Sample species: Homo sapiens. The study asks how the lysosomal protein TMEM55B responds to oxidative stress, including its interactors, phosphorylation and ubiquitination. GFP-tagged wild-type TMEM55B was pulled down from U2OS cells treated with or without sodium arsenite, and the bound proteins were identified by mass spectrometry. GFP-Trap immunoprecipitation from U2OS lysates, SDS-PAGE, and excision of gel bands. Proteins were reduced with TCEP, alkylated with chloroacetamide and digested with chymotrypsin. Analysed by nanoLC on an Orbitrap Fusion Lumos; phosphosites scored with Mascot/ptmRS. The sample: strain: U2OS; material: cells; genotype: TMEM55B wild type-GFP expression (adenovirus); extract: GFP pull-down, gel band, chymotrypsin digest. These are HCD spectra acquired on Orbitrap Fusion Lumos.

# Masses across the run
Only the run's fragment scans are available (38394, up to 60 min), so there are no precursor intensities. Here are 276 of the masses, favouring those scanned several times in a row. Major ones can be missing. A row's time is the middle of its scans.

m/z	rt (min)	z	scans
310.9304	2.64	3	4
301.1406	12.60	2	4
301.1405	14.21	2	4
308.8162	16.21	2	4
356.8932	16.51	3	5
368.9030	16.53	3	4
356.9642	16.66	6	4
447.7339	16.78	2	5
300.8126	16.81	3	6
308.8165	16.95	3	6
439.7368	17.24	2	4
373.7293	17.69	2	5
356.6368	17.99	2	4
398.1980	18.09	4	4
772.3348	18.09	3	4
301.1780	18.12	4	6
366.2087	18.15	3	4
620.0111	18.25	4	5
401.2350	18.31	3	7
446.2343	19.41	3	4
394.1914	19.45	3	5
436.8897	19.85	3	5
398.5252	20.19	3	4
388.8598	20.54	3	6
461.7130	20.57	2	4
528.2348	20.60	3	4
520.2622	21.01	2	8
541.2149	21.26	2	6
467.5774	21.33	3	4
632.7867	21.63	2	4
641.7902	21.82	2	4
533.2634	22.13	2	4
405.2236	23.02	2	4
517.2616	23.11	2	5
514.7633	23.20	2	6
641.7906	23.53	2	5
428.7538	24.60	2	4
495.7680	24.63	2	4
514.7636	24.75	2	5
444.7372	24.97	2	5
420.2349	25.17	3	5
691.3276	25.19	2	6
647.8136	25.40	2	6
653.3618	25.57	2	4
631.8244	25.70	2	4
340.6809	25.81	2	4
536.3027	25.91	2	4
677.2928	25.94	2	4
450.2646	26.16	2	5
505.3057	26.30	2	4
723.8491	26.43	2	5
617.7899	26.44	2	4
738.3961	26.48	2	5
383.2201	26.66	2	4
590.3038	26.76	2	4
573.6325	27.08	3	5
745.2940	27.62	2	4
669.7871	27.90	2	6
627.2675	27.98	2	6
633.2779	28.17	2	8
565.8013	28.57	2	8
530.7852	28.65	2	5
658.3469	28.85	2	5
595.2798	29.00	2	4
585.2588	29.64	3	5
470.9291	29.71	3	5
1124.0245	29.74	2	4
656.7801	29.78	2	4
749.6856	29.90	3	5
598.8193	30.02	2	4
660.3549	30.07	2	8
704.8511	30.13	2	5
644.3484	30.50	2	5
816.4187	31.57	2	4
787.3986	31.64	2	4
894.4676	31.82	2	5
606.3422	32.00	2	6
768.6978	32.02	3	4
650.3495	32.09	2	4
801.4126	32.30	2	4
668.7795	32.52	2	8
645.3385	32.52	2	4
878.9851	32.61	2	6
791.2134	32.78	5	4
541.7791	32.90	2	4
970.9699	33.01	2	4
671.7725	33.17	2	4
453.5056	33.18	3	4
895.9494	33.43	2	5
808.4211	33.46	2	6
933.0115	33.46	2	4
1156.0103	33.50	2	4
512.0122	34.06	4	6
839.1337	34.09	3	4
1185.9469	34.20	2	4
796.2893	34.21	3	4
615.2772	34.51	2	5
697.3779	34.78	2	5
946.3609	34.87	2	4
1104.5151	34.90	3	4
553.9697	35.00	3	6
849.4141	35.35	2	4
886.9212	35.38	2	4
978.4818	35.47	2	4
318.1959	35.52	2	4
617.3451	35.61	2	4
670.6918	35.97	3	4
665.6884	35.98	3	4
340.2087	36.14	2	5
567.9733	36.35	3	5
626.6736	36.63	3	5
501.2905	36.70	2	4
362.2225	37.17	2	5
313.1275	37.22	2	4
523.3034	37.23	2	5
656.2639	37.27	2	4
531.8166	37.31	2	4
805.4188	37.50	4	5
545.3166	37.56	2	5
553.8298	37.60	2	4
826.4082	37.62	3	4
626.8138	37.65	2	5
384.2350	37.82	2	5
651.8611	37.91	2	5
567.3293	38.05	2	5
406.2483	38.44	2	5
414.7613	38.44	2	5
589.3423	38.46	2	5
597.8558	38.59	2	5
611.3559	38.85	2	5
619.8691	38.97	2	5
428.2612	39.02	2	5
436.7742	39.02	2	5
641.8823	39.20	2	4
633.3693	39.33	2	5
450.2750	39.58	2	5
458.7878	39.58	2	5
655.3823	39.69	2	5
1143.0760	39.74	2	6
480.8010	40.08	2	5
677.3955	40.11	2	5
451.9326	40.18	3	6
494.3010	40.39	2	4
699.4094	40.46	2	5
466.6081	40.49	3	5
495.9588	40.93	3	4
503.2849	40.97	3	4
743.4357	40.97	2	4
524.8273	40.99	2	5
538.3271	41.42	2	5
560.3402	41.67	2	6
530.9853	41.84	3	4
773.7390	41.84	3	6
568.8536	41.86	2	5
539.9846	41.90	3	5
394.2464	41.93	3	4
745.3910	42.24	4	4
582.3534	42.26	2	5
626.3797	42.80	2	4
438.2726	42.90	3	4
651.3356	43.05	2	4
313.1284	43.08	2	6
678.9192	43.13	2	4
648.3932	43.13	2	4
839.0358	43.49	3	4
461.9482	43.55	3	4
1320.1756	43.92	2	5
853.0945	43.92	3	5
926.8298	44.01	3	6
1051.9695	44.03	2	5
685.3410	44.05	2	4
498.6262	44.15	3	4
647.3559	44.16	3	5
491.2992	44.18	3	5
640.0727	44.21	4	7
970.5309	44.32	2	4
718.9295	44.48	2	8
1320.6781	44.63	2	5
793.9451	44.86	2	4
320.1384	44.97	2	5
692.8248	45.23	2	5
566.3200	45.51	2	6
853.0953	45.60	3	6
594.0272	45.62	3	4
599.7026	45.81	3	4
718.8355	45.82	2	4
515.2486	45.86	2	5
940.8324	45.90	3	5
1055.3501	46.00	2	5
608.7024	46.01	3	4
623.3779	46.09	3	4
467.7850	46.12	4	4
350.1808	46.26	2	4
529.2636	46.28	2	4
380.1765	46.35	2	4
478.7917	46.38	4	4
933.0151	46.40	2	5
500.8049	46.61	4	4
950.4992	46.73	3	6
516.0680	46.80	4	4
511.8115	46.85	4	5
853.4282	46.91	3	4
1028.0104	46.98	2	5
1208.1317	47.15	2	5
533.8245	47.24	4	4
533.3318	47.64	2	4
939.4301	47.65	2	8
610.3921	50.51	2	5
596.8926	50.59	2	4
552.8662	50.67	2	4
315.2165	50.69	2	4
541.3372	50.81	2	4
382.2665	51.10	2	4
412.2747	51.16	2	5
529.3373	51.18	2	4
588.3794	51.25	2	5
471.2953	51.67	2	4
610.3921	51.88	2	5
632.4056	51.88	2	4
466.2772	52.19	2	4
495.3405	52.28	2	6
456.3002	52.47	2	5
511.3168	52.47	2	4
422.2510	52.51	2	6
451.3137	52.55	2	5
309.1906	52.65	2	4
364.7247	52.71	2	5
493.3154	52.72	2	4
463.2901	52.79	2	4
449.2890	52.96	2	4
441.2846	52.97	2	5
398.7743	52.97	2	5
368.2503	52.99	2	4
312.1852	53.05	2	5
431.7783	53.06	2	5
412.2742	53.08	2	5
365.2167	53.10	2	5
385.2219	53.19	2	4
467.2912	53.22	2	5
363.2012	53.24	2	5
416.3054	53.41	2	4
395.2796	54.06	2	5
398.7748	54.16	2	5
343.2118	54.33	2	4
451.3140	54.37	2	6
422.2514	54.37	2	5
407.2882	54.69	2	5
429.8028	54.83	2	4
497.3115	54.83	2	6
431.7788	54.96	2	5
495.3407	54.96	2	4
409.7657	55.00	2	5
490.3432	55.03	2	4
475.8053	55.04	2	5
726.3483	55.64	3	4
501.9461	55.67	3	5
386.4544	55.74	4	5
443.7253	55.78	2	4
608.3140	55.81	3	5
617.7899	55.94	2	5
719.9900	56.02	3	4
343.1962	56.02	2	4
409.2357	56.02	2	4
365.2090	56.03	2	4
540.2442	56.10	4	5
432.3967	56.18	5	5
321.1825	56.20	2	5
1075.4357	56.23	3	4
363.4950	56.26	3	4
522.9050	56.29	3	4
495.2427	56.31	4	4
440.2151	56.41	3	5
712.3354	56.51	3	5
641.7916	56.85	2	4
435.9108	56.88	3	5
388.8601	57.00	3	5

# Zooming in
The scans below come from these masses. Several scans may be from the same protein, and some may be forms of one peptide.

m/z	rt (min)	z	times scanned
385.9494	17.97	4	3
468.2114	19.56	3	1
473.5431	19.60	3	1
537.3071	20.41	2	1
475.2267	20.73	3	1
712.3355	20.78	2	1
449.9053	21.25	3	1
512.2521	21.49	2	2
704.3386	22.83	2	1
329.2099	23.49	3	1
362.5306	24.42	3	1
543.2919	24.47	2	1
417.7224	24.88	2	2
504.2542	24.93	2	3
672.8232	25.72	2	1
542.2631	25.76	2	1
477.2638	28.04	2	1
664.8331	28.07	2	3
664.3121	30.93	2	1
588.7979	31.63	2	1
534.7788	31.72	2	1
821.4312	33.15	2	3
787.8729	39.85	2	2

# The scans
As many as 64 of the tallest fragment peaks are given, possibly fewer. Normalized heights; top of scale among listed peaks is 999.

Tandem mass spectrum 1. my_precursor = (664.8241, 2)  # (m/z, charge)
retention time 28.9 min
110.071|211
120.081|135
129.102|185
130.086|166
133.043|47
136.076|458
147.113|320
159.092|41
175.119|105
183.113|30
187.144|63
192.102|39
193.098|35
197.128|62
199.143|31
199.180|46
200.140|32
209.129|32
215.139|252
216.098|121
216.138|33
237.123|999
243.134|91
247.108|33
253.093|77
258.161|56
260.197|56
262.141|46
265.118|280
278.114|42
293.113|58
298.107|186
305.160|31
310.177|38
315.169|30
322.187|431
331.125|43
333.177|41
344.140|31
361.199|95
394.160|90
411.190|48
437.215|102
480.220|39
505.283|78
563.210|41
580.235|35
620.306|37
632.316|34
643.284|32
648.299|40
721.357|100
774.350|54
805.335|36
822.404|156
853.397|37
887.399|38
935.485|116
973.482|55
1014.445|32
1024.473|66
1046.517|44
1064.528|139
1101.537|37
Fragment assignments: 147.113 y1 +K | 260.197 y2 +L | 505.283 y4 +NM | 620.306 y5 +D | 721.357 y6 +T | 822.404 y7 +T | 935.485 y8 +L | 1064.528 y9 +E | 265.118 b2 +TY | 394.160 b3 +E | 129.102 y1-H2O | 130.086 y1-NH3 | 1046.517 y9-H2O | 247.108 b2-H2O | 237.123 a2 | 187.144 internal-LT-CO | 197.128 internal-LT-H2O | 215.139 internal-LT | 243.134 internal-EL | 293.113 internal-YE | 331.125 internal-TDN | 136.076 imm Y
Candidate peptides: {"TYELTTDNMLK": "confident"}
Protein: E3 ubiquitin-protein ligase RNF213 (RNF213, Q63HN8)

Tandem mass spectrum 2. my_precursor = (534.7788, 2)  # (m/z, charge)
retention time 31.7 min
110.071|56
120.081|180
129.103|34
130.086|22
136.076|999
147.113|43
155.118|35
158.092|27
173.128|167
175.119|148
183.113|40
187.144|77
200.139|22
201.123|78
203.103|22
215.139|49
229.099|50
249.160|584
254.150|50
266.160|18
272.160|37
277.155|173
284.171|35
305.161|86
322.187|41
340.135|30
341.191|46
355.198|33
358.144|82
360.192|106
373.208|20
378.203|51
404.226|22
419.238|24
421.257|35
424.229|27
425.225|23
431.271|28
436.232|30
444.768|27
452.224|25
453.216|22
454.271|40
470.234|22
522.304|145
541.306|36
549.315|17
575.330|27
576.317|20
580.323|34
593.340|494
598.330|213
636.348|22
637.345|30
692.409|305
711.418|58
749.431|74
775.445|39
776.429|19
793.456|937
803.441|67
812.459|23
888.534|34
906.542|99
Fragment assignments: 147.113 y1 +K | 284.171 y2 +H | 341.191 y3 +G | 454.271 y4 +L | 541.306 y5 +S | 598.330 y6 +G | 711.418 y7 +L | 812.459 y8 +T | 358.144 b3 +C[Pyro-carbamidomethyl]LT | 129.103 y1-H2O | 130.086 y1-NH3 | 266.160 y2-H2O | 580.323 y6-H2O | 340.135 b3-H2O | 453.216 b4-H2O | 229.099 a2 | 110.071 imm H
Candidate peptides: {"C[Pyro-carbamidomethyl]LTLGSLGHK": "tentative"}
Protein: E3 ubiquitin-protein ligase RNF213 (RNF213, Q63HN8), if the peptide is right

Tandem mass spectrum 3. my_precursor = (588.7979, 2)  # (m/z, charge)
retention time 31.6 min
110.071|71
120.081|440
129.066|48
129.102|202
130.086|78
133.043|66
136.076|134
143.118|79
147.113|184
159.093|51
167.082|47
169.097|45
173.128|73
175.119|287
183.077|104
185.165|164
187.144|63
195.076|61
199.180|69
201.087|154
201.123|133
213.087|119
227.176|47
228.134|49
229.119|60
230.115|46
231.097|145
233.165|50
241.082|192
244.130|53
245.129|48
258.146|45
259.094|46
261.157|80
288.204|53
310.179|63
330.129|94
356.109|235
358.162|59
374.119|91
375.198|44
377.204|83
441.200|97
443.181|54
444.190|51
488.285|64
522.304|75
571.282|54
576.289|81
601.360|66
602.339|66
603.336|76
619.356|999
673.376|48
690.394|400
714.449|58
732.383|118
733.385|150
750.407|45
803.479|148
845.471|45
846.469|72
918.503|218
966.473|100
Fragment assignments: 175.119 y1 +R | 288.204 y2 +L | 522.304 y4 +FS | 619.356 y5 +P | 310.179 y5(2+) | 690.394 y6 +A | 803.479 y7 +L | 918.503 y8 +D | 259.094 b2 +EE | 374.119 b3 +D | 673.376 y6-NH3 | 241.082 b2-H2O | 356.109 b3-H2O | 231.097 a2 | 169.097 internal-AP | 173.128 internal-SL-CO | 201.123 internal-SL | 229.119 internal-DL | 245.129 internal-PF | 358.162 internal-EDL | 120.081 imm F
Candidate peptides: {"EEDLAPFSLR": "confident"}
Protein: E3 ubiquitin-protein ligase RNF213 (RNF213, Q63HN8)

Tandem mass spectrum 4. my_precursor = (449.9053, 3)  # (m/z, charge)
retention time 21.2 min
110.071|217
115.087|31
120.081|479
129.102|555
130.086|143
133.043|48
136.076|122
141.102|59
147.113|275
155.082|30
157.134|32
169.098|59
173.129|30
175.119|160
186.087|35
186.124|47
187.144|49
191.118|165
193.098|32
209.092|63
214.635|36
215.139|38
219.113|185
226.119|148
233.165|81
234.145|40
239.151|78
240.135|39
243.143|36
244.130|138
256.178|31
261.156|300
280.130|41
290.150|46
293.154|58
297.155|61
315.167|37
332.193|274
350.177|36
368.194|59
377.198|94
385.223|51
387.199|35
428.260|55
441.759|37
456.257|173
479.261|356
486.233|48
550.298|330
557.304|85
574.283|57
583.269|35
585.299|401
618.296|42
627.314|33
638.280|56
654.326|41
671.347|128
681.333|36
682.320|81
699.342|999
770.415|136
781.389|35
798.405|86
Fragment assignments: 147.113 y1 +K | 261.156 y2 +N | 332.193 y3 +A | 479.261 y4 +F | 240.135 y4(2+) | 550.298 y5 +A | 256.178 b2 +VR | 385.223 b3 +E | 456.257 b4 +A | 585.299 b5 +E | 293.154 b5(2+) | 699.342 b6 +N | 350.177 b6(2+) | 798.405 b7 +V | 129.102 y1-H2O | 130.086 y1-NH3 | 243.143 y2-H2O | 244.130 y2-NH3 | 315.167 y3-NH3 | 239.151 b2-NH3 | 120.081 b2-NH3(2+) | 368.194 b3-NH3 | 681.333 b6-H2O | 682.320 b6-NH3 | 781.389 b7-NH3 | 428.260 a4 | 557.304 a5 | 671.347 a6 | 770.415 a7 | 186.087 internal-AN | 191.118 internal-AF-CO | 219.113 internal-AF | 290.150 internal-AFA | 486.233 internal-REAE
Candidate peptides: {"VREAENVAFANK": "confident"}
Protein: E3 ubiquitin-protein ligase RNF213 (RNF213, Q63HN8)

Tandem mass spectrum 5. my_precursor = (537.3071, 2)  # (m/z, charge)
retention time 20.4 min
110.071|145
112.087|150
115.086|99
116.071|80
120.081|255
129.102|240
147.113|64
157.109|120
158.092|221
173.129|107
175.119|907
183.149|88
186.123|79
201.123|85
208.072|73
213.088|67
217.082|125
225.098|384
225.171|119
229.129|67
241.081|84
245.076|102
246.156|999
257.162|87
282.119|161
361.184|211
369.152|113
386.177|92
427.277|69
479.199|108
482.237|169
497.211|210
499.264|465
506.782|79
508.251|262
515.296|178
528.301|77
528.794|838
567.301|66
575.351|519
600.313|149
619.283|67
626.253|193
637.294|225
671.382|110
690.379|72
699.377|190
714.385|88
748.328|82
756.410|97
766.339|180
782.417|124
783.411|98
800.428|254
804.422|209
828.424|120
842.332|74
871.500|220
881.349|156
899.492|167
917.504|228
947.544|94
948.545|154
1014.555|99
Fragment assignments: 175.119 y1 +R | 575.351 y5 | 690.379 y6 +D | 804.422 y7 +N | 917.504 y8 +L | 499.264 b4 | 600.313 b5 +T | 699.377 b6 +V | 800.428 b7 +T | 899.492 b8 +V | 157.109 y1-H2O | 158.092 y1-NH3 | 257.162 y2-NH3 | 482.237 b4-NH3 | 782.417 b7-H2O | 671.382 a6 | 871.500 a8 | 528.301 precursor-H2O(2+) | 528.794 precursor-NH3(2+) | 173.129 internal-TV-CO | 201.123 internal-TV | 217.082 internal-DT | 112.087 imm R-NH3
Candidate peptides: {"RLNDTVTVR": "confident"}
Protein: E3 ubiquitin-protein ligase RNF213 (RNF213, Q63HN8)

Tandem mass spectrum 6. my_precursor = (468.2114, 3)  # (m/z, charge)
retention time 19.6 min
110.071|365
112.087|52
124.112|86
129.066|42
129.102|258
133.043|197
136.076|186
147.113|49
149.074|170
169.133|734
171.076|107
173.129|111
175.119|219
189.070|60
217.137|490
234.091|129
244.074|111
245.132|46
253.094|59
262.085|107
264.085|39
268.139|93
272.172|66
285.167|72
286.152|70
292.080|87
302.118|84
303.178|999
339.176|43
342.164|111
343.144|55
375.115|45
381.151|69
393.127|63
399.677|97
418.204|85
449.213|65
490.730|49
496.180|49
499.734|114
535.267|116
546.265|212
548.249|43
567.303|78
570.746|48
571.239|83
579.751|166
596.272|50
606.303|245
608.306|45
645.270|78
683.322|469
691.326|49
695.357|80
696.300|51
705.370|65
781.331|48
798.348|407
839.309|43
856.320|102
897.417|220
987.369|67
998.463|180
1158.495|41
Fragment assignments: 175.119 y1 +R | 303.178 y2 +Q | 418.204 y3 +D | 546.265 y4 +Q | 683.322 y5 +H | 342.164 y5(2+) | 798.348 y6 +D | 399.677 y6(2+) | 897.417 y7 +V | 449.213 y7(2+) | 998.463 y8 +T | 499.734 y8(2+) | 1158.495 y9 +C[Carbamidomethyl] | 579.751 y9(2+) | 645.270 y10(2+) +M | 245.132 b2 +IM | 285.167 y2-H2O | 286.152 y2-NH3 | 490.730 y8-H2O(2+) | 570.746 y9-H2O(2+) | 571.239 y9-NH3(2+) | 217.137 a2 | 234.091 internal-C[Carbamidomethyl]T-CO | 244.074 internal-C[Carbamidomethyl]T-H2O | 253.094 internal-DH | 262.085 internal-C[Carbamidomethyl]T | 264.085 internal-MC[Carbamidomethyl]-CO | 292.080 internal-MC[Carbamidomethyl] | 375.115 internal-MC[Carbamidomethyl]T-H2O | 381.151 internal-DHQ | 393.127 internal-MC[Carbamidomethyl]T | 496.180 internal-DHQD | 110.071 imm H | 112.087 imm R-NH3 | 133.043 imm C(cam)
Candidate peptides: {"IMC[Carbamidomethyl]TVDHQDQR": "confident"}
Protein: E3 ubiquitin-protein ligase RNF213 (RNF213, Q63HN8)

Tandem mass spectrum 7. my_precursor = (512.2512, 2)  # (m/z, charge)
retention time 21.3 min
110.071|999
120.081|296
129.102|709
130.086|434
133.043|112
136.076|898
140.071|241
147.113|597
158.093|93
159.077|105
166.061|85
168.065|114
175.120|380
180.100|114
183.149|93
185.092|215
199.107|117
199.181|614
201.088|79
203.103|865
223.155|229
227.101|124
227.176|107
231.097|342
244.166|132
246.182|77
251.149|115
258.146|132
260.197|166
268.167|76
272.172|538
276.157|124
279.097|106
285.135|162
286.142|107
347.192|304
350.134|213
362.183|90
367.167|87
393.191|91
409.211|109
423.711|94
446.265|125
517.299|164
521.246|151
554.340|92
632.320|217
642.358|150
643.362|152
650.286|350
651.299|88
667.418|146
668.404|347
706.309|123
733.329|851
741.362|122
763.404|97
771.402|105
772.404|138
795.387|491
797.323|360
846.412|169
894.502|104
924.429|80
Fragment assignments: 175.120 y1 +R | 393.191 y3 +SM | 521.246 y4 +Q | 650.286 y5 +E | 797.323 y6 +M[Oxidation] | 227.176 b2 +II | 158.093 y1-NH3 | 733.329 y6-CH4SO | 846.412 y7-CH4SO | 199.181 a2
Candidate peptides: {"IIM[Oxidation]EQSMR": "fairly confident"}
Protein: E3 ubiquitin-protein ligase RNF213 (RNF213, Q63HN8)

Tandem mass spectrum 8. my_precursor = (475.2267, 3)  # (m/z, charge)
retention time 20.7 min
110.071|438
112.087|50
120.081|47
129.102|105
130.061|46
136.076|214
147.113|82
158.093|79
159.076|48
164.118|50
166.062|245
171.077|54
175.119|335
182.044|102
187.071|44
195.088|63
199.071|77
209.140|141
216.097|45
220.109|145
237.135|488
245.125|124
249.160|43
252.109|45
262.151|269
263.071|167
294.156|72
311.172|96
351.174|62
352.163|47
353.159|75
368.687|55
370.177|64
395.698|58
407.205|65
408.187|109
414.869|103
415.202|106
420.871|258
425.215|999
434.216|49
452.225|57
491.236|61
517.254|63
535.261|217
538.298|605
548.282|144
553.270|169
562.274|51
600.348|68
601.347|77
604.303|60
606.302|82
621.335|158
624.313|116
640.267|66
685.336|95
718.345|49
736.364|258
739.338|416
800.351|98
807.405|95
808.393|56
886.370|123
Fragment assignments: 175.119 y1 +R | 262.151 y2 +S | 425.215 y3 +Y | 538.298 y4 +I | 685.336 y5 +M[Oxidation] | 237.135 b2 +VH | 294.156 b3 +G | 351.174 b4 +G | 452.225 b5 +T | 553.270 b6 +T | 624.313 b7 +A | 739.338 b8 +D | 886.370 b9 +M[Oxidation] | 158.093 y1-NH3 | 245.125 y2-NH3 | 407.205 y3-H2O | 408.187 y3-NH3 | 621.335 y5-CH4SO | 736.364 y6-CH4SO | 807.405 y7-CH4SO | 434.216 b5-H2O | 535.261 b6-H2O | 606.302 b7-H2O | 209.140 a2 | 159.076 internal-GT | 187.071 internal-AD | 195.088 internal-HG | 216.097 internal-GGT | 252.109 internal-HGG | 263.071 internal-DM[Oxidation] | 353.159 internal-HGGT | 110.071 imm H | 112.087 imm R-NH3 | 136.076 imm Y
Candidate peptides: {"VHGGTTADM[Oxidation]IYSR": "confident"}
Protein: E3 ubiquitin-protein ligase RNF213 (RNF213, Q63HN8)

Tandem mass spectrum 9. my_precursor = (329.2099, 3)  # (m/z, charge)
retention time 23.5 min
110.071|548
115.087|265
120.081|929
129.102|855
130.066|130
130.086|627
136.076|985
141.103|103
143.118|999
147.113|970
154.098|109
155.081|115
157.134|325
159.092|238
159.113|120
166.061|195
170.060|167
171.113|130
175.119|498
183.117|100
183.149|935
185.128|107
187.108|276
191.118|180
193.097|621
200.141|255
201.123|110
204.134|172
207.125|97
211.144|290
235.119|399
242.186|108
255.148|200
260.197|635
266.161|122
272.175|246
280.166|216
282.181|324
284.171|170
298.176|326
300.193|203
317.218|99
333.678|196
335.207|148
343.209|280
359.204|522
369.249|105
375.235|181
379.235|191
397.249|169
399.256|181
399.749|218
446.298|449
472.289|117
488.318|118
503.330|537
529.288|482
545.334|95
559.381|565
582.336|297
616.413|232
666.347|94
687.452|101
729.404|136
Fragment assignments: 147.113 y1 +K | 503.330 y4 +SLR | 616.413 y5 +L | 687.452 y6 +A | 171.113 b2 +GL | 129.102 y1-H2O | 130.086 y1-NH3 | 200.141 y3-NH3(2+) | 399.256 y7-H2O(2+) | 399.749 y7-NH3(2+) | 143.118 a2
Candidate peptides: {"GLQALSLRK": "confident"}
Protein: E3 ubiquitin-protein ligase RNF213 (RNF213, Q63HN8)

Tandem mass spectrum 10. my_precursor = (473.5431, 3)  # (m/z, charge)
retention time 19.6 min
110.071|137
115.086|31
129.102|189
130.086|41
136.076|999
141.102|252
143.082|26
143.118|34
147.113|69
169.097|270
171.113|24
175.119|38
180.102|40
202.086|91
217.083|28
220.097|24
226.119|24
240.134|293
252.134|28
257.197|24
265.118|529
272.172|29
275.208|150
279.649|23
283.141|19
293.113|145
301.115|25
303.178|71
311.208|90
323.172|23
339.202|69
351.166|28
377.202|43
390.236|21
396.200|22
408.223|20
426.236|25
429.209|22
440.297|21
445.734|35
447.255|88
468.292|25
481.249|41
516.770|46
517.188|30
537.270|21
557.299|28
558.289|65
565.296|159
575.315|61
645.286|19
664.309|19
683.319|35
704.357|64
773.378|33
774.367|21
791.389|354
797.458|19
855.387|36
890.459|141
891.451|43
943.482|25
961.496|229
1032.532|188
Compared with scan 6, the neutral mass is about 16.00 Da heavier. Shared peaks include that scan's y1, y2 and y5.
Fragment assignments: 175.119 y1 +R | 303.178 y2 +Q | 683.319 y5 +HQD | 265.118 y4-NH3(2+) | 110.071 imm H
Candidate peptides: {"IM[Oxidation]C[Carbamidomethyl]TVDHQDQR": "fairly confident"}
Protein: E3 ubiquitin-protein ligase RNF213 (RNF213, Q63HN8)

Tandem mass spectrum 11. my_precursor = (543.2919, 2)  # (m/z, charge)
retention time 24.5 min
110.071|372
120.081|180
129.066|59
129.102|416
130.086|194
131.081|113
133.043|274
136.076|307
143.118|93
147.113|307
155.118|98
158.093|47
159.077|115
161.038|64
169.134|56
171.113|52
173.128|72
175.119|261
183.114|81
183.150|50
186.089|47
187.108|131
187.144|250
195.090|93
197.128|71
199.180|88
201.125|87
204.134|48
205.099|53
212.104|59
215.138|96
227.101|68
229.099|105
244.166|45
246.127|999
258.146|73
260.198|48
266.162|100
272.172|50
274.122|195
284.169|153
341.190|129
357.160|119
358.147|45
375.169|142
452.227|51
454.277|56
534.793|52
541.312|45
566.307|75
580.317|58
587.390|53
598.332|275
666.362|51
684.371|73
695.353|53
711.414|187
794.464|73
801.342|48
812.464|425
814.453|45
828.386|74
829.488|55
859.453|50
Fragment assignments: 147.113 y1 +K | 284.169 y2 +H | 341.190 y3 +G | 454.277 y4 +L | 541.312 y5 +S | 598.332 y6 +G | 711.414 y7 +L | 812.464 y8 +T | 274.122 b2 +C[Carbamidomethyl]L | 375.169 b3 +T | 129.102 y1-H2O | 130.086 y1-NH3 | 266.162 y2-H2O | 580.317 y6-H2O | 357.160 b3-H2O | 133.043 a1 | 246.127 a2 | 143.118 internal-LG-CO | 171.113 internal-LG | 173.128 internal-SL-CO | 183.114 internal-SL-H2O | 187.144 internal-LT-CO | 195.090 internal-GH | 197.128 internal-LT-H2O | 201.125 internal-SL | 215.138 internal-LT | 258.146 internal-LGS | 110.071 imm H
Candidate peptides: {"C[Carbamidomethyl]LTLGSLGHK": "confident"}
Protein: E3 ubiquitin-protein ligase RNF213 (RNF213, Q63HN8)

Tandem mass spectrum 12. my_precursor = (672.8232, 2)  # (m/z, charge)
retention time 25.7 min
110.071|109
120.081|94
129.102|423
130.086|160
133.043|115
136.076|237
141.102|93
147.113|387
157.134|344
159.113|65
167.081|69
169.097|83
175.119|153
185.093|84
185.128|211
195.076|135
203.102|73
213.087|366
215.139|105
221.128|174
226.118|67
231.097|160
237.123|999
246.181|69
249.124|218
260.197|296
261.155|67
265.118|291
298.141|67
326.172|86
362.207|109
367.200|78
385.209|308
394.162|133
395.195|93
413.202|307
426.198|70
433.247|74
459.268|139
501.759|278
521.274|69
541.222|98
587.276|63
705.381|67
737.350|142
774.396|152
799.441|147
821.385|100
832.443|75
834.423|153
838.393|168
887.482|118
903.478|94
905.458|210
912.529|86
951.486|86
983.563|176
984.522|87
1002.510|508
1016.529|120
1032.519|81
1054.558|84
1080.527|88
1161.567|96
Against scan 1, the neutral mass is about 16.00 Da heavier. Shared peaks include scan 1's b2, b3, y1 and y2. Moved by the same mass: that scan's y4 to 521.274, y6 to 737.350, y7 to 838.393, y8 to 951.486, y9 to 1080.527.
Fragment assignments: 147.113 y1 +K | 260.197 y2 +L | 521.274 y4 +NM[Oxidation] | 737.350 y6 +TD | 838.393 y7 +T | 951.486 y8 +L | 1080.527 y9 +E | 265.118 b2 +TY | 394.162 b3 +E | 129.102 y1-H2O | 130.086 y1-NH3 | 774.396 y7-CH4SO | 887.482 y8-CH4SO | 1016.529 y9-CH4SO | 237.123 a2 | 136.076 imm Y
Candidate peptides: {"TYELTTDNM[Oxidation]LK": "confident"}
Protein: E3 ubiquitin-protein ligase RNF213 (RNF213, Q63HN8)
Another precursor seems to contribute: ETLPAEQDLTTK [z=2] - 231.097 b2 | 705.381 y6 | 834.423 y7 | 905.458 y8 | 1002.510 y9

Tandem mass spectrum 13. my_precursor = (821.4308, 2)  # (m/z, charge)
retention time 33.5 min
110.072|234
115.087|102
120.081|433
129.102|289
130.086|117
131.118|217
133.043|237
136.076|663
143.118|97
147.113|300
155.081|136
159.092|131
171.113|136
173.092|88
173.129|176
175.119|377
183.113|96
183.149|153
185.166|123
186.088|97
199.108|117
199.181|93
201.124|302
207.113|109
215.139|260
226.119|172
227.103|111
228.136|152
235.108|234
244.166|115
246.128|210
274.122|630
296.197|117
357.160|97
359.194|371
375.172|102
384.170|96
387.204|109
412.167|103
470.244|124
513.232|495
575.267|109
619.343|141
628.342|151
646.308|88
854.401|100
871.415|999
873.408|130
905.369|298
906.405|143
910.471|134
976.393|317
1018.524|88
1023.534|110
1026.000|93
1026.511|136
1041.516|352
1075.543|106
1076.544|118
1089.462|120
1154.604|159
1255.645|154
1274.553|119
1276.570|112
Fragment assignments: 147.113 y1 +K | 359.194 y3 +PD | 575.267 y5 +TD | 646.308 y6 +A | 871.415 y8 +PQ | 1041.516 y10 +GI | 1154.604 y11 +L | 1255.645 y12 +T | 628.342 y12(2+) | 274.122 b2 +LC[Carbamidomethyl] | 387.204 b3 +L | 129.102 y1-H2O | 130.086 y1-NH3 | 854.401 y8-NH3 | 470.244 b4-H2O | 246.128 a2 | 357.160 internal-C[Carbamidomethyl]LT-H2O | 375.172 internal-C[Carbamidomethyl]LT | 513.232 internal-PQATD | 133.043 imm C(cam)
Candidate peptides: {"LC[Carbamidomethyl]LTLGIPQATDPDK": "confident"}
Protein: E3 ubiquitin-protein ligase RNF213 (RNF213, Q63HN8)

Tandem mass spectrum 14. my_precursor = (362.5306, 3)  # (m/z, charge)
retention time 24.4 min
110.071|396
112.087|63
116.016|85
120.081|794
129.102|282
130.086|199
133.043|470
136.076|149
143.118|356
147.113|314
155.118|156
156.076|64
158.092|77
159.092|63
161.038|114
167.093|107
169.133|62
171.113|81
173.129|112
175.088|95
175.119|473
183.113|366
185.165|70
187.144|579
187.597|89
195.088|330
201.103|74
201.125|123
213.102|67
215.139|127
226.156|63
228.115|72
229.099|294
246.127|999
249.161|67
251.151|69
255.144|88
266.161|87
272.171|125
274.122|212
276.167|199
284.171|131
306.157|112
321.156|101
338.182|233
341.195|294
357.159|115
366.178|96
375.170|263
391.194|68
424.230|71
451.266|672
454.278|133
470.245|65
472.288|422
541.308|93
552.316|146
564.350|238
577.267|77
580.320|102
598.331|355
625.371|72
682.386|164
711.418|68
Same neutral mass as scan 11, in a different charge state and at about the same time. Recurring here: scan 11's b3, y1, y2, y3, y4, y5, y6 and y7.
Fragment assignments: 147.113 y1 +K | 284.171 y2 +H | 341.195 y3 +G | 454.278 y4 +L | 541.308 y5 +S | 598.331 y6 +G | 711.418 y7 +L | 274.122 b2 +C[Carbamidomethyl]L | 375.170 b3 +T | 470.245 b9(2+) | 129.102 y1-H2O | 130.086 y1-NH3 | 266.161 y2-H2O | 580.320 y6-H2O | 357.159 b3-H2O | 133.043 a1 | 246.127 a2 | 110.071 imm H
Candidate peptides: {"C[Carbamidomethyl]LTLGSLGHK": "confident"}
Protein: E3 ubiquitin-protein ligase RNF213 (RNF213, Q63HN8)

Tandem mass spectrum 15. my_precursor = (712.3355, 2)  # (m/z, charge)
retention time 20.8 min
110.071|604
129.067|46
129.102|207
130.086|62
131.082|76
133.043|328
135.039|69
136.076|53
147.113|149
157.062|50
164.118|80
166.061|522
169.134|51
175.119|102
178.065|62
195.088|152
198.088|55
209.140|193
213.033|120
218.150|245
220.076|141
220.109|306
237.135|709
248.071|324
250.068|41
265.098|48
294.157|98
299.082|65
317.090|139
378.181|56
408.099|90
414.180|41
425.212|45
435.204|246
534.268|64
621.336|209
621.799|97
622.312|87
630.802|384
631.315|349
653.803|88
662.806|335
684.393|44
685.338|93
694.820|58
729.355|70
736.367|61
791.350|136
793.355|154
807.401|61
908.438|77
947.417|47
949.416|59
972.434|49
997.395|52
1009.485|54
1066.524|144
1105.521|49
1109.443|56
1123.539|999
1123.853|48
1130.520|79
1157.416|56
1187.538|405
The same neutral mass as scan 8, in a different charge state and at about the same time. Recurring here: scan 8's b2, b3, y1, y3 and y5.
Fragment assignments: 175.119 y1 +R | 425.212 y3 +YS | 685.338 y5 +M[Oxidation]I | 972.434 y8 +TAD | 1130.520 y10 +GT | 1187.538 y11 +G | 662.806 y12(2+) +H | 237.135 b2 +VH | 294.157 b3 +G | 621.336 y5-CH4SO | 736.367 y6-CH4SO | 807.401 y7-CH4SO | 1066.524 y10-CH4SO | 1123.539 y11-CH4SO | 630.802 y12-CH4SO(2+) | 653.803 y12-H2O(2+) | 209.140 a2 | 110.071 imm H | 136.076 imm Y
Candidate peptides: {"VHGGTTADM[Oxidation]IYSR": "confident"}
Protein: E3 ubiquitin-protein ligase RNF213 (RNF213, Q63HN8)

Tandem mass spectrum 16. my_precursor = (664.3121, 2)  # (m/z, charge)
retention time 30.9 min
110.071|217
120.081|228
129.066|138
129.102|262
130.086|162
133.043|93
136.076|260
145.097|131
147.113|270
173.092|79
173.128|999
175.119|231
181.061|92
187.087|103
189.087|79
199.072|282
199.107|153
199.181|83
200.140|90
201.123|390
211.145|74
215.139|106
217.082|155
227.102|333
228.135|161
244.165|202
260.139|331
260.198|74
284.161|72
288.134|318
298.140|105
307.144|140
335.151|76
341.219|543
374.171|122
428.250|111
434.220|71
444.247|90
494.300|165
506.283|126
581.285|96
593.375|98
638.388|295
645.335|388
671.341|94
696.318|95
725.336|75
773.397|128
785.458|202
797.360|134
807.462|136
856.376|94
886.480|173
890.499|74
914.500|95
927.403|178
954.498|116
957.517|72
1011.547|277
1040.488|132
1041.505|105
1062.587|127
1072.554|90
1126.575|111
Fragment assignments: 147.113 y1 +K | 244.165 y2 +P | 856.376 y7 | 927.403 y8 +A | 1040.488 y9 +I | 288.134 b2 +TW | 129.102 y1-H2O | 130.086 y1-NH3 | 260.139 a2 | 133.043 imm C(cam) | 136.076 imm Y
Candidate peptides: {"TWIAMAYC[Carbamidomethyl]SPK": "confident"}
Protein: E3 ubiquitin-protein ligase RNF213 (RNF213, Q63HN8)
Another precursor seems to contribute: TVTAM[Oxidation]DVVYALK [z=2] - 201.123 b2 | 260.198 y2 | 494.300 y4 | 807.462 y7 | 954.498 y8 | 1126.575 y10

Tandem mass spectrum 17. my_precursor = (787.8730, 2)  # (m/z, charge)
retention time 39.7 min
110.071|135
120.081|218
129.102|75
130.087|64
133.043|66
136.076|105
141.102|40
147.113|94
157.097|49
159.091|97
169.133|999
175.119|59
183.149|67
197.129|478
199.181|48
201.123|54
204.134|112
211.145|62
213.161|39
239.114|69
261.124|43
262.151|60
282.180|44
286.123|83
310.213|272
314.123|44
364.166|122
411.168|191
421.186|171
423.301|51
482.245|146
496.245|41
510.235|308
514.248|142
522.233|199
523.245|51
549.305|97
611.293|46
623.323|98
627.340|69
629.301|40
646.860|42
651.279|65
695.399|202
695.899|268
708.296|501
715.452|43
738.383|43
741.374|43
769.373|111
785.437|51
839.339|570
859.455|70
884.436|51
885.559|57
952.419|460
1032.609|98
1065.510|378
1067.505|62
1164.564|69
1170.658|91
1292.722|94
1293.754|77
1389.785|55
Fragment assignments: 147.113 y1 +K | 204.134 y2 +G | 364.166 y3 +C[Carbamidomethyl] | 421.186 y4 +G | 522.233 y5 +T | 651.279 y6 +E | 708.296 y7 +G | 839.339 y8 +M | 952.419 y9 +I | 1065.510 y10 +I | 1164.564 y11 +V | 314.123 b3 +C[Pyro-carbamidomethyl]GI | 411.168 b4 +P | 510.235 b5 +V | 623.323 b6 +I | 129.102 y1-H2O | 130.087 y1-NH3 | 286.123 a3 | 482.245 a5 | 169.133 internal-PV-CO | 183.149 internal-IP-CO | 197.129 internal-PV | 211.145 internal-IP | 213.161 internal-VI | 310.213 internal-IPV | 133.043 imm C(cam)
Candidate peptides: {"C[Pyro-carbamidomethyl]GIPVIIMGETGC[Carbamidomethyl]GK": "leaning"}
Protein: E3 ubiquitin-protein ligase RNF213 (RNF213, Q63HN8), if the peptide is right

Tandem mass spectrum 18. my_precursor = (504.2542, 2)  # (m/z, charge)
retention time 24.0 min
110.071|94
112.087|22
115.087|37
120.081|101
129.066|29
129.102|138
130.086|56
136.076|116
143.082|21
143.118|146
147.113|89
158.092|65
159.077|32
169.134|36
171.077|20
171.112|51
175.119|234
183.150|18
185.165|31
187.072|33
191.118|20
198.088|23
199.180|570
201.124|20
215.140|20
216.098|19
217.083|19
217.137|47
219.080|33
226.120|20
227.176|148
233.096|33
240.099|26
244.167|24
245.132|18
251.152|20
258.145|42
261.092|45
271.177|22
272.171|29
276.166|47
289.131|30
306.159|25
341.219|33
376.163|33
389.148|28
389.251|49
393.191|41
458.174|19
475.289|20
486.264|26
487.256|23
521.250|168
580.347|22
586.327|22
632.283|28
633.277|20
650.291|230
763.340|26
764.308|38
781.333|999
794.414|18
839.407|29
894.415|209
Compared with scan 7, this peptide measures about 15.99 Da lighter. Shared peaks include scan 7's b2, y1, y3, y4 and y5. Moved by the same mass: that scan's y6 to 781.333.
Fragment assignments: 175.119 y1 +R | 306.159 y2 +M | 393.191 y3 +S | 521.250 y4 +Q | 650.291 y5 +E | 781.333 y6 +M | 894.415 y7 +I | 227.176 b2 +II | 487.256 b4 +ME | 158.092 y1-NH3 | 289.131 y2-NH3 | 376.163 y3-NH3 | 632.283 y5-H2O | 764.308 y6-NH3 | 199.180 a2 | 198.088 internal-QS-H2O | 216.098 internal-QS | 217.137 internal-IM-CO | 219.080 internal-SM | 233.096 internal-ME-CO | 245.132 internal-IM | 261.092 internal-ME | 389.148 internal-MEQ | 112.087 imm R-NH3
Candidate peptides: {"IIMEQSMR": "confident"}
Protein: E3 ubiquitin-protein ligase RNF213 (RNF213, Q63HN8)

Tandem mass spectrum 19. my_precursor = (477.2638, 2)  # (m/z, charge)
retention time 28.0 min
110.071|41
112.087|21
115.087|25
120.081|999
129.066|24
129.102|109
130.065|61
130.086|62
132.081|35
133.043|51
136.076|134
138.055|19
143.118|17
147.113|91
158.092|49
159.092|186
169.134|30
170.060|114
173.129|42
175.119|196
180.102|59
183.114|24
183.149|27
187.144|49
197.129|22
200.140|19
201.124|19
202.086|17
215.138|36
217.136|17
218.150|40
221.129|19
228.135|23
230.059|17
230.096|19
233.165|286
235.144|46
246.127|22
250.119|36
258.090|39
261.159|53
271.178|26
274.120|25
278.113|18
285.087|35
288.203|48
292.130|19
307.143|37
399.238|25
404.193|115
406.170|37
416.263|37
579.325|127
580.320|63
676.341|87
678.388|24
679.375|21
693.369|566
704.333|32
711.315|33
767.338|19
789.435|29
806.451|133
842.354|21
Fragment assignments: 175.119 y1 +R | 288.203 y2 +L | 416.263 y3 +Q | 579.325 y4 +Y | 693.369 y5 +N | 806.451 y6 +L | 261.159 b2 +FL | 158.092 y1-NH3 | 271.178 y2-NH3 | 399.238 y3-NH3 | 676.341 y5-NH3 | 233.165 a2 | 200.140 internal-LN-CO | 228.135 internal-LN | 250.119 internal-NY-CO | 278.113 internal-NY | 292.130 internal-YQ | 406.170 internal-NYQ | 112.087 imm R-NH3 | 120.081 imm F | 136.076 imm Y
Candidate peptides: {"FLNYQLR": "confident"}
Protein: E3 ubiquitin-protein ligase RNF213 (RNF213, Q63HN8)

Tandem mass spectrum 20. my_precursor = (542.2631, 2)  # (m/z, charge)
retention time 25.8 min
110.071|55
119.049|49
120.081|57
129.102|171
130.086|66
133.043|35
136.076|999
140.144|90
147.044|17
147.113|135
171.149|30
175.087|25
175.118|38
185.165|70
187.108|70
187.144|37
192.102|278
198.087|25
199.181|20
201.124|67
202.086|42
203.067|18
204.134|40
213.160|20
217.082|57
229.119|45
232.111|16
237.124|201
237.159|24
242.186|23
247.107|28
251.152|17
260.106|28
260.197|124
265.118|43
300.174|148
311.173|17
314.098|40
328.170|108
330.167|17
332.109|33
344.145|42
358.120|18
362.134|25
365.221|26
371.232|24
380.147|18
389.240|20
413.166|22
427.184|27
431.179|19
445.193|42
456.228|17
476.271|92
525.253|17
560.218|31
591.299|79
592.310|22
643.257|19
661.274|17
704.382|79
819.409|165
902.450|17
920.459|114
Fragment assignments: 147.113 y1 +K | 260.197 y2 +L | 389.240 y3 +E | 476.271 y4 +S | 591.299 y5 +D | 704.382 y6 +L | 819.409 y7 +D | 920.459 y8 +T | 265.118 b2 +YT | 380.147 b3 +D | 129.102 y1-H2O | 130.086 y1-NH3 | 242.186 y2-H2O | 371.232 y3-H2O | 902.450 y8-H2O | 247.107 b2-H2O | 362.134 b3-H2O | 237.124 a2 | 201.124 internal-DL-CO | 203.067 internal-DS | 217.082 internal-TD | 229.119 internal-DL | 314.098 internal-DSE-H2O | 330.167 internal-TDL | 332.109 internal-DSE | 344.145 internal-DLD | 431.179 internal-DLDS | 445.193 internal-TDLD | 136.076 imm Y
Candidate peptides: {"YTDLDSELK": "confident"}
Protein: E3 ubiquitin-protein ligase RNF213 (RNF213, Q63HN8)

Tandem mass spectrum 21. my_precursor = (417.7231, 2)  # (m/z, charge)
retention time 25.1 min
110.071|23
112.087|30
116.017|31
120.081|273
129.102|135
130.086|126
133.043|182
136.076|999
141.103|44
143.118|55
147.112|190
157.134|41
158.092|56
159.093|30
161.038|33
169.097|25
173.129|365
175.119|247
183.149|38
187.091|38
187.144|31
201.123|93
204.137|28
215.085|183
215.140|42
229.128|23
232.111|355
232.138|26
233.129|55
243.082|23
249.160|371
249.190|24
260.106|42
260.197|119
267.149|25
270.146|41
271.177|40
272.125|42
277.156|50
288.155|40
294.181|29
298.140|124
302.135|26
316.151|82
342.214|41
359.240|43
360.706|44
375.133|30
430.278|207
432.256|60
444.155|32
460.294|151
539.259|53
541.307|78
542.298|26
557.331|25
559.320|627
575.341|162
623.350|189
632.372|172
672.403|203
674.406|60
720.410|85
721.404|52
Fragment assignments: 147.112 y1 +K | 260.197 y2 +L | 575.341 y5 +DSL | 674.406 y6 +V | 260.106 b2 +C[Carbamidomethyl]V | 375.133 b3 +D | 129.102 y1-H2O | 130.086 y1-NH3 | 557.331 y5-H2O | 444.155 b4-H2O | 133.043 a1 | 232.111 a2
Candidate peptides: {"C[Carbamidomethyl]VDSLLK": "confident"}
Protein: E3 ubiquitin-protein ligase RNF213 (RNF213, Q63HN8)
Another precursor seems to contribute: YLEAALR [z=2] - 175.119 y1 | 277.156 b2 | 359.240 y3 | 430.278 y4 | 559.320 y5 | 672.403 y6

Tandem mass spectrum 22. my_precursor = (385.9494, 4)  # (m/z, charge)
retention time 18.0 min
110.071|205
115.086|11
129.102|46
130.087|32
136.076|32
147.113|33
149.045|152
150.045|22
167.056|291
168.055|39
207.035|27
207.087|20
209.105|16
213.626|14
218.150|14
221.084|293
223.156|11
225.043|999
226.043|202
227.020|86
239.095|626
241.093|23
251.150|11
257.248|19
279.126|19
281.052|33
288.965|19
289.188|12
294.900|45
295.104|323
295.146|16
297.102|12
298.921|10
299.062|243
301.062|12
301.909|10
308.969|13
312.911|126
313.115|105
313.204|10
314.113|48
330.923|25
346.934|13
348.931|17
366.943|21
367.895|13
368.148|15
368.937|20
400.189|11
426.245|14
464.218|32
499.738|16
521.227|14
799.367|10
Fragment assignments: 147.113 y1 +K | 218.150 y2 +A | 289.188 y3 +A | 426.245 y4 +H | 213.626 y4(2+) | 129.102 y1-H2O | 130.087 y1-NH3 | 799.367 b6-H2O | 400.189 b6-H2O(2+) | 464.218 b7-H2O(2+) | 499.738 b8-H2O(2+) | 110.071 imm H | 136.076 imm Y
Candidate peptides: {"EYHHLHQAVHAAK": "leaning"}
Protein: E3 ubiquitin-protein ligase RNF213 (RNF213, Q63HN8), if the peptide is right

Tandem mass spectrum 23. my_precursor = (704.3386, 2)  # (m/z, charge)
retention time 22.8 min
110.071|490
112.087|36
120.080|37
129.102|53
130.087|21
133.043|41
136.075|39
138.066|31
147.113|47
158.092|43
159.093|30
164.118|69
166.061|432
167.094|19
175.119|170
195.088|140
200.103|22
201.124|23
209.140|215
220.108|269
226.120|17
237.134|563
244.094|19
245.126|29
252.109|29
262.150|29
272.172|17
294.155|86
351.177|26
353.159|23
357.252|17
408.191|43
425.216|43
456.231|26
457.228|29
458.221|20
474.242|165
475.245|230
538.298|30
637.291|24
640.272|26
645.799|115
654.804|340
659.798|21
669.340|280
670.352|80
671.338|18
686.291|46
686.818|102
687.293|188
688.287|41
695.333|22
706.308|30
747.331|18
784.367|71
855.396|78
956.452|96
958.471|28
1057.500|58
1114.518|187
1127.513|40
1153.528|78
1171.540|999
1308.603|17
Against scan 15, this peptide measures about 15.99 Da lighter. Recurring here: scan 15's b2, b3, y1 and y3. Shifted by that mass, divided by the ion's charge: scan 15's y5 to 669.340, y8 to 956.452, y10 to 1114.518, y11 to 1171.540, y12(2+) to 654.804.
Fragment assignments: 175.119 y1 +R | 262.150 y2 +S | 425.216 y3 +Y | 538.298 y4 +I | 669.340 y5 +M | 784.367 y6 +D | 855.396 y7 +A | 956.452 y8 +T | 1057.500 y9 +T | 1114.518 y10 +G | 1171.540 y11 +G | 1308.603 y12 +H | 654.804 y12(2+) | 237.134 b2 +VH | 294.155 b3 +G | 351.177 b4 +G | 158.092 y1-NH3 | 245.126 y2-NH3 | 408.191 y3-NH3 | 1153.528 y11-H2O | 645.799 y12-H2O(2+) | 209.140 a2 | 695.333 precursor-H2O(2+) | 167.094 internal-HG-CO | 195.088 internal-HG | 252.109 internal-HGG | 353.159 internal-HGGT | 110.071 imm H | 112.087 imm R-NH3 | 136.075 imm Y
Candidate peptides: {"VHGGTTADMIYSR": "confident"}
Protein: E3 ubiquitin-protein ligase RNF213 (RNF213, Q63HN8)

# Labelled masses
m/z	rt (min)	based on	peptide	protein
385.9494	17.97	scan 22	EYHHLHQAVHAAK (uncertain)	RNF213, if the peptide is right
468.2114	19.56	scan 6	IMC[Carbamidomethyl]TVDHQDQR	RNF213
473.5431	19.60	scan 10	IM[Oxidation]C[Carbamidomethyl]TVDHQDQR	RNF213
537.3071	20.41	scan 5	RLNDTVTVR	RNF213
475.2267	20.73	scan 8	VHGGTTADM[Oxidation]IYSR	RNF213
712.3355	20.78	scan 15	VHGGTTADM[Oxidation]IYSR	RNF213
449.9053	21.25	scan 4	VREAENVAFANK	RNF213
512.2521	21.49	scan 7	IIM[Oxidation]EQSMR	RNF213
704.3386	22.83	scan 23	VHGGTTADMIYSR	RNF213
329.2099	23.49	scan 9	GLQALSLRK	RNF213
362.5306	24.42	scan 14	C[Carbamidomethyl]LTLGSLGHK	RNF213
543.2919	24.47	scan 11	C[Carbamidomethyl]LTLGSLGHK	RNF213
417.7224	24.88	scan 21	C[Carbamidomethyl]VDSLLK	RNF213
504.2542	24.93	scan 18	IIMEQSMR	RNF213
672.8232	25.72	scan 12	TYELTTDNM[Oxidation]LK	RNF213
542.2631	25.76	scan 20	YTDLDSELK	RNF213
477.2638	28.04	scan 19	FLNYQLR	RNF213
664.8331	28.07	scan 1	TYELTTDNMLK	RNF213
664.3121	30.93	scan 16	TWIAMAYC[Carbamidomethyl]SPK	RNF213
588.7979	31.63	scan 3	EEDLAPFSLR	RNF213
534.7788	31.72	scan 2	C[Pyro-carbamidomethyl]LTLGSLGHK (only a guess)	RNF213, if the peptide is right
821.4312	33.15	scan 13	LC[Carbamidomethyl]LTLGIPQATDPDK	RNF213
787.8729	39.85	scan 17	C[Pyro-carbamidomethyl]GIPVIIMGETGC[Carbamidomethyl]GK (uncertain)	RNF213, if the peptide is right

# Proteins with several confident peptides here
- Scans 1, 3, 4, 5, 6, 7, 8, 9, 10, 11, 12, 13, 14, 15, 16, 18, 19, 20, 21 and 23: 14 peptides of E3 ubiquitin-protein ligase RNF213 (RNF213, Q63HN8). These scans cover residues 1156-1162, 1190-1198, 1314-1333, 1417-1425, 1636-1646, 1780-1787, 1881-1890, 2221-2227, 2286-2295, 2377-2402 and 2451-2475 of its 5207 residues. Scans 2, 17 and 22 may belong here too.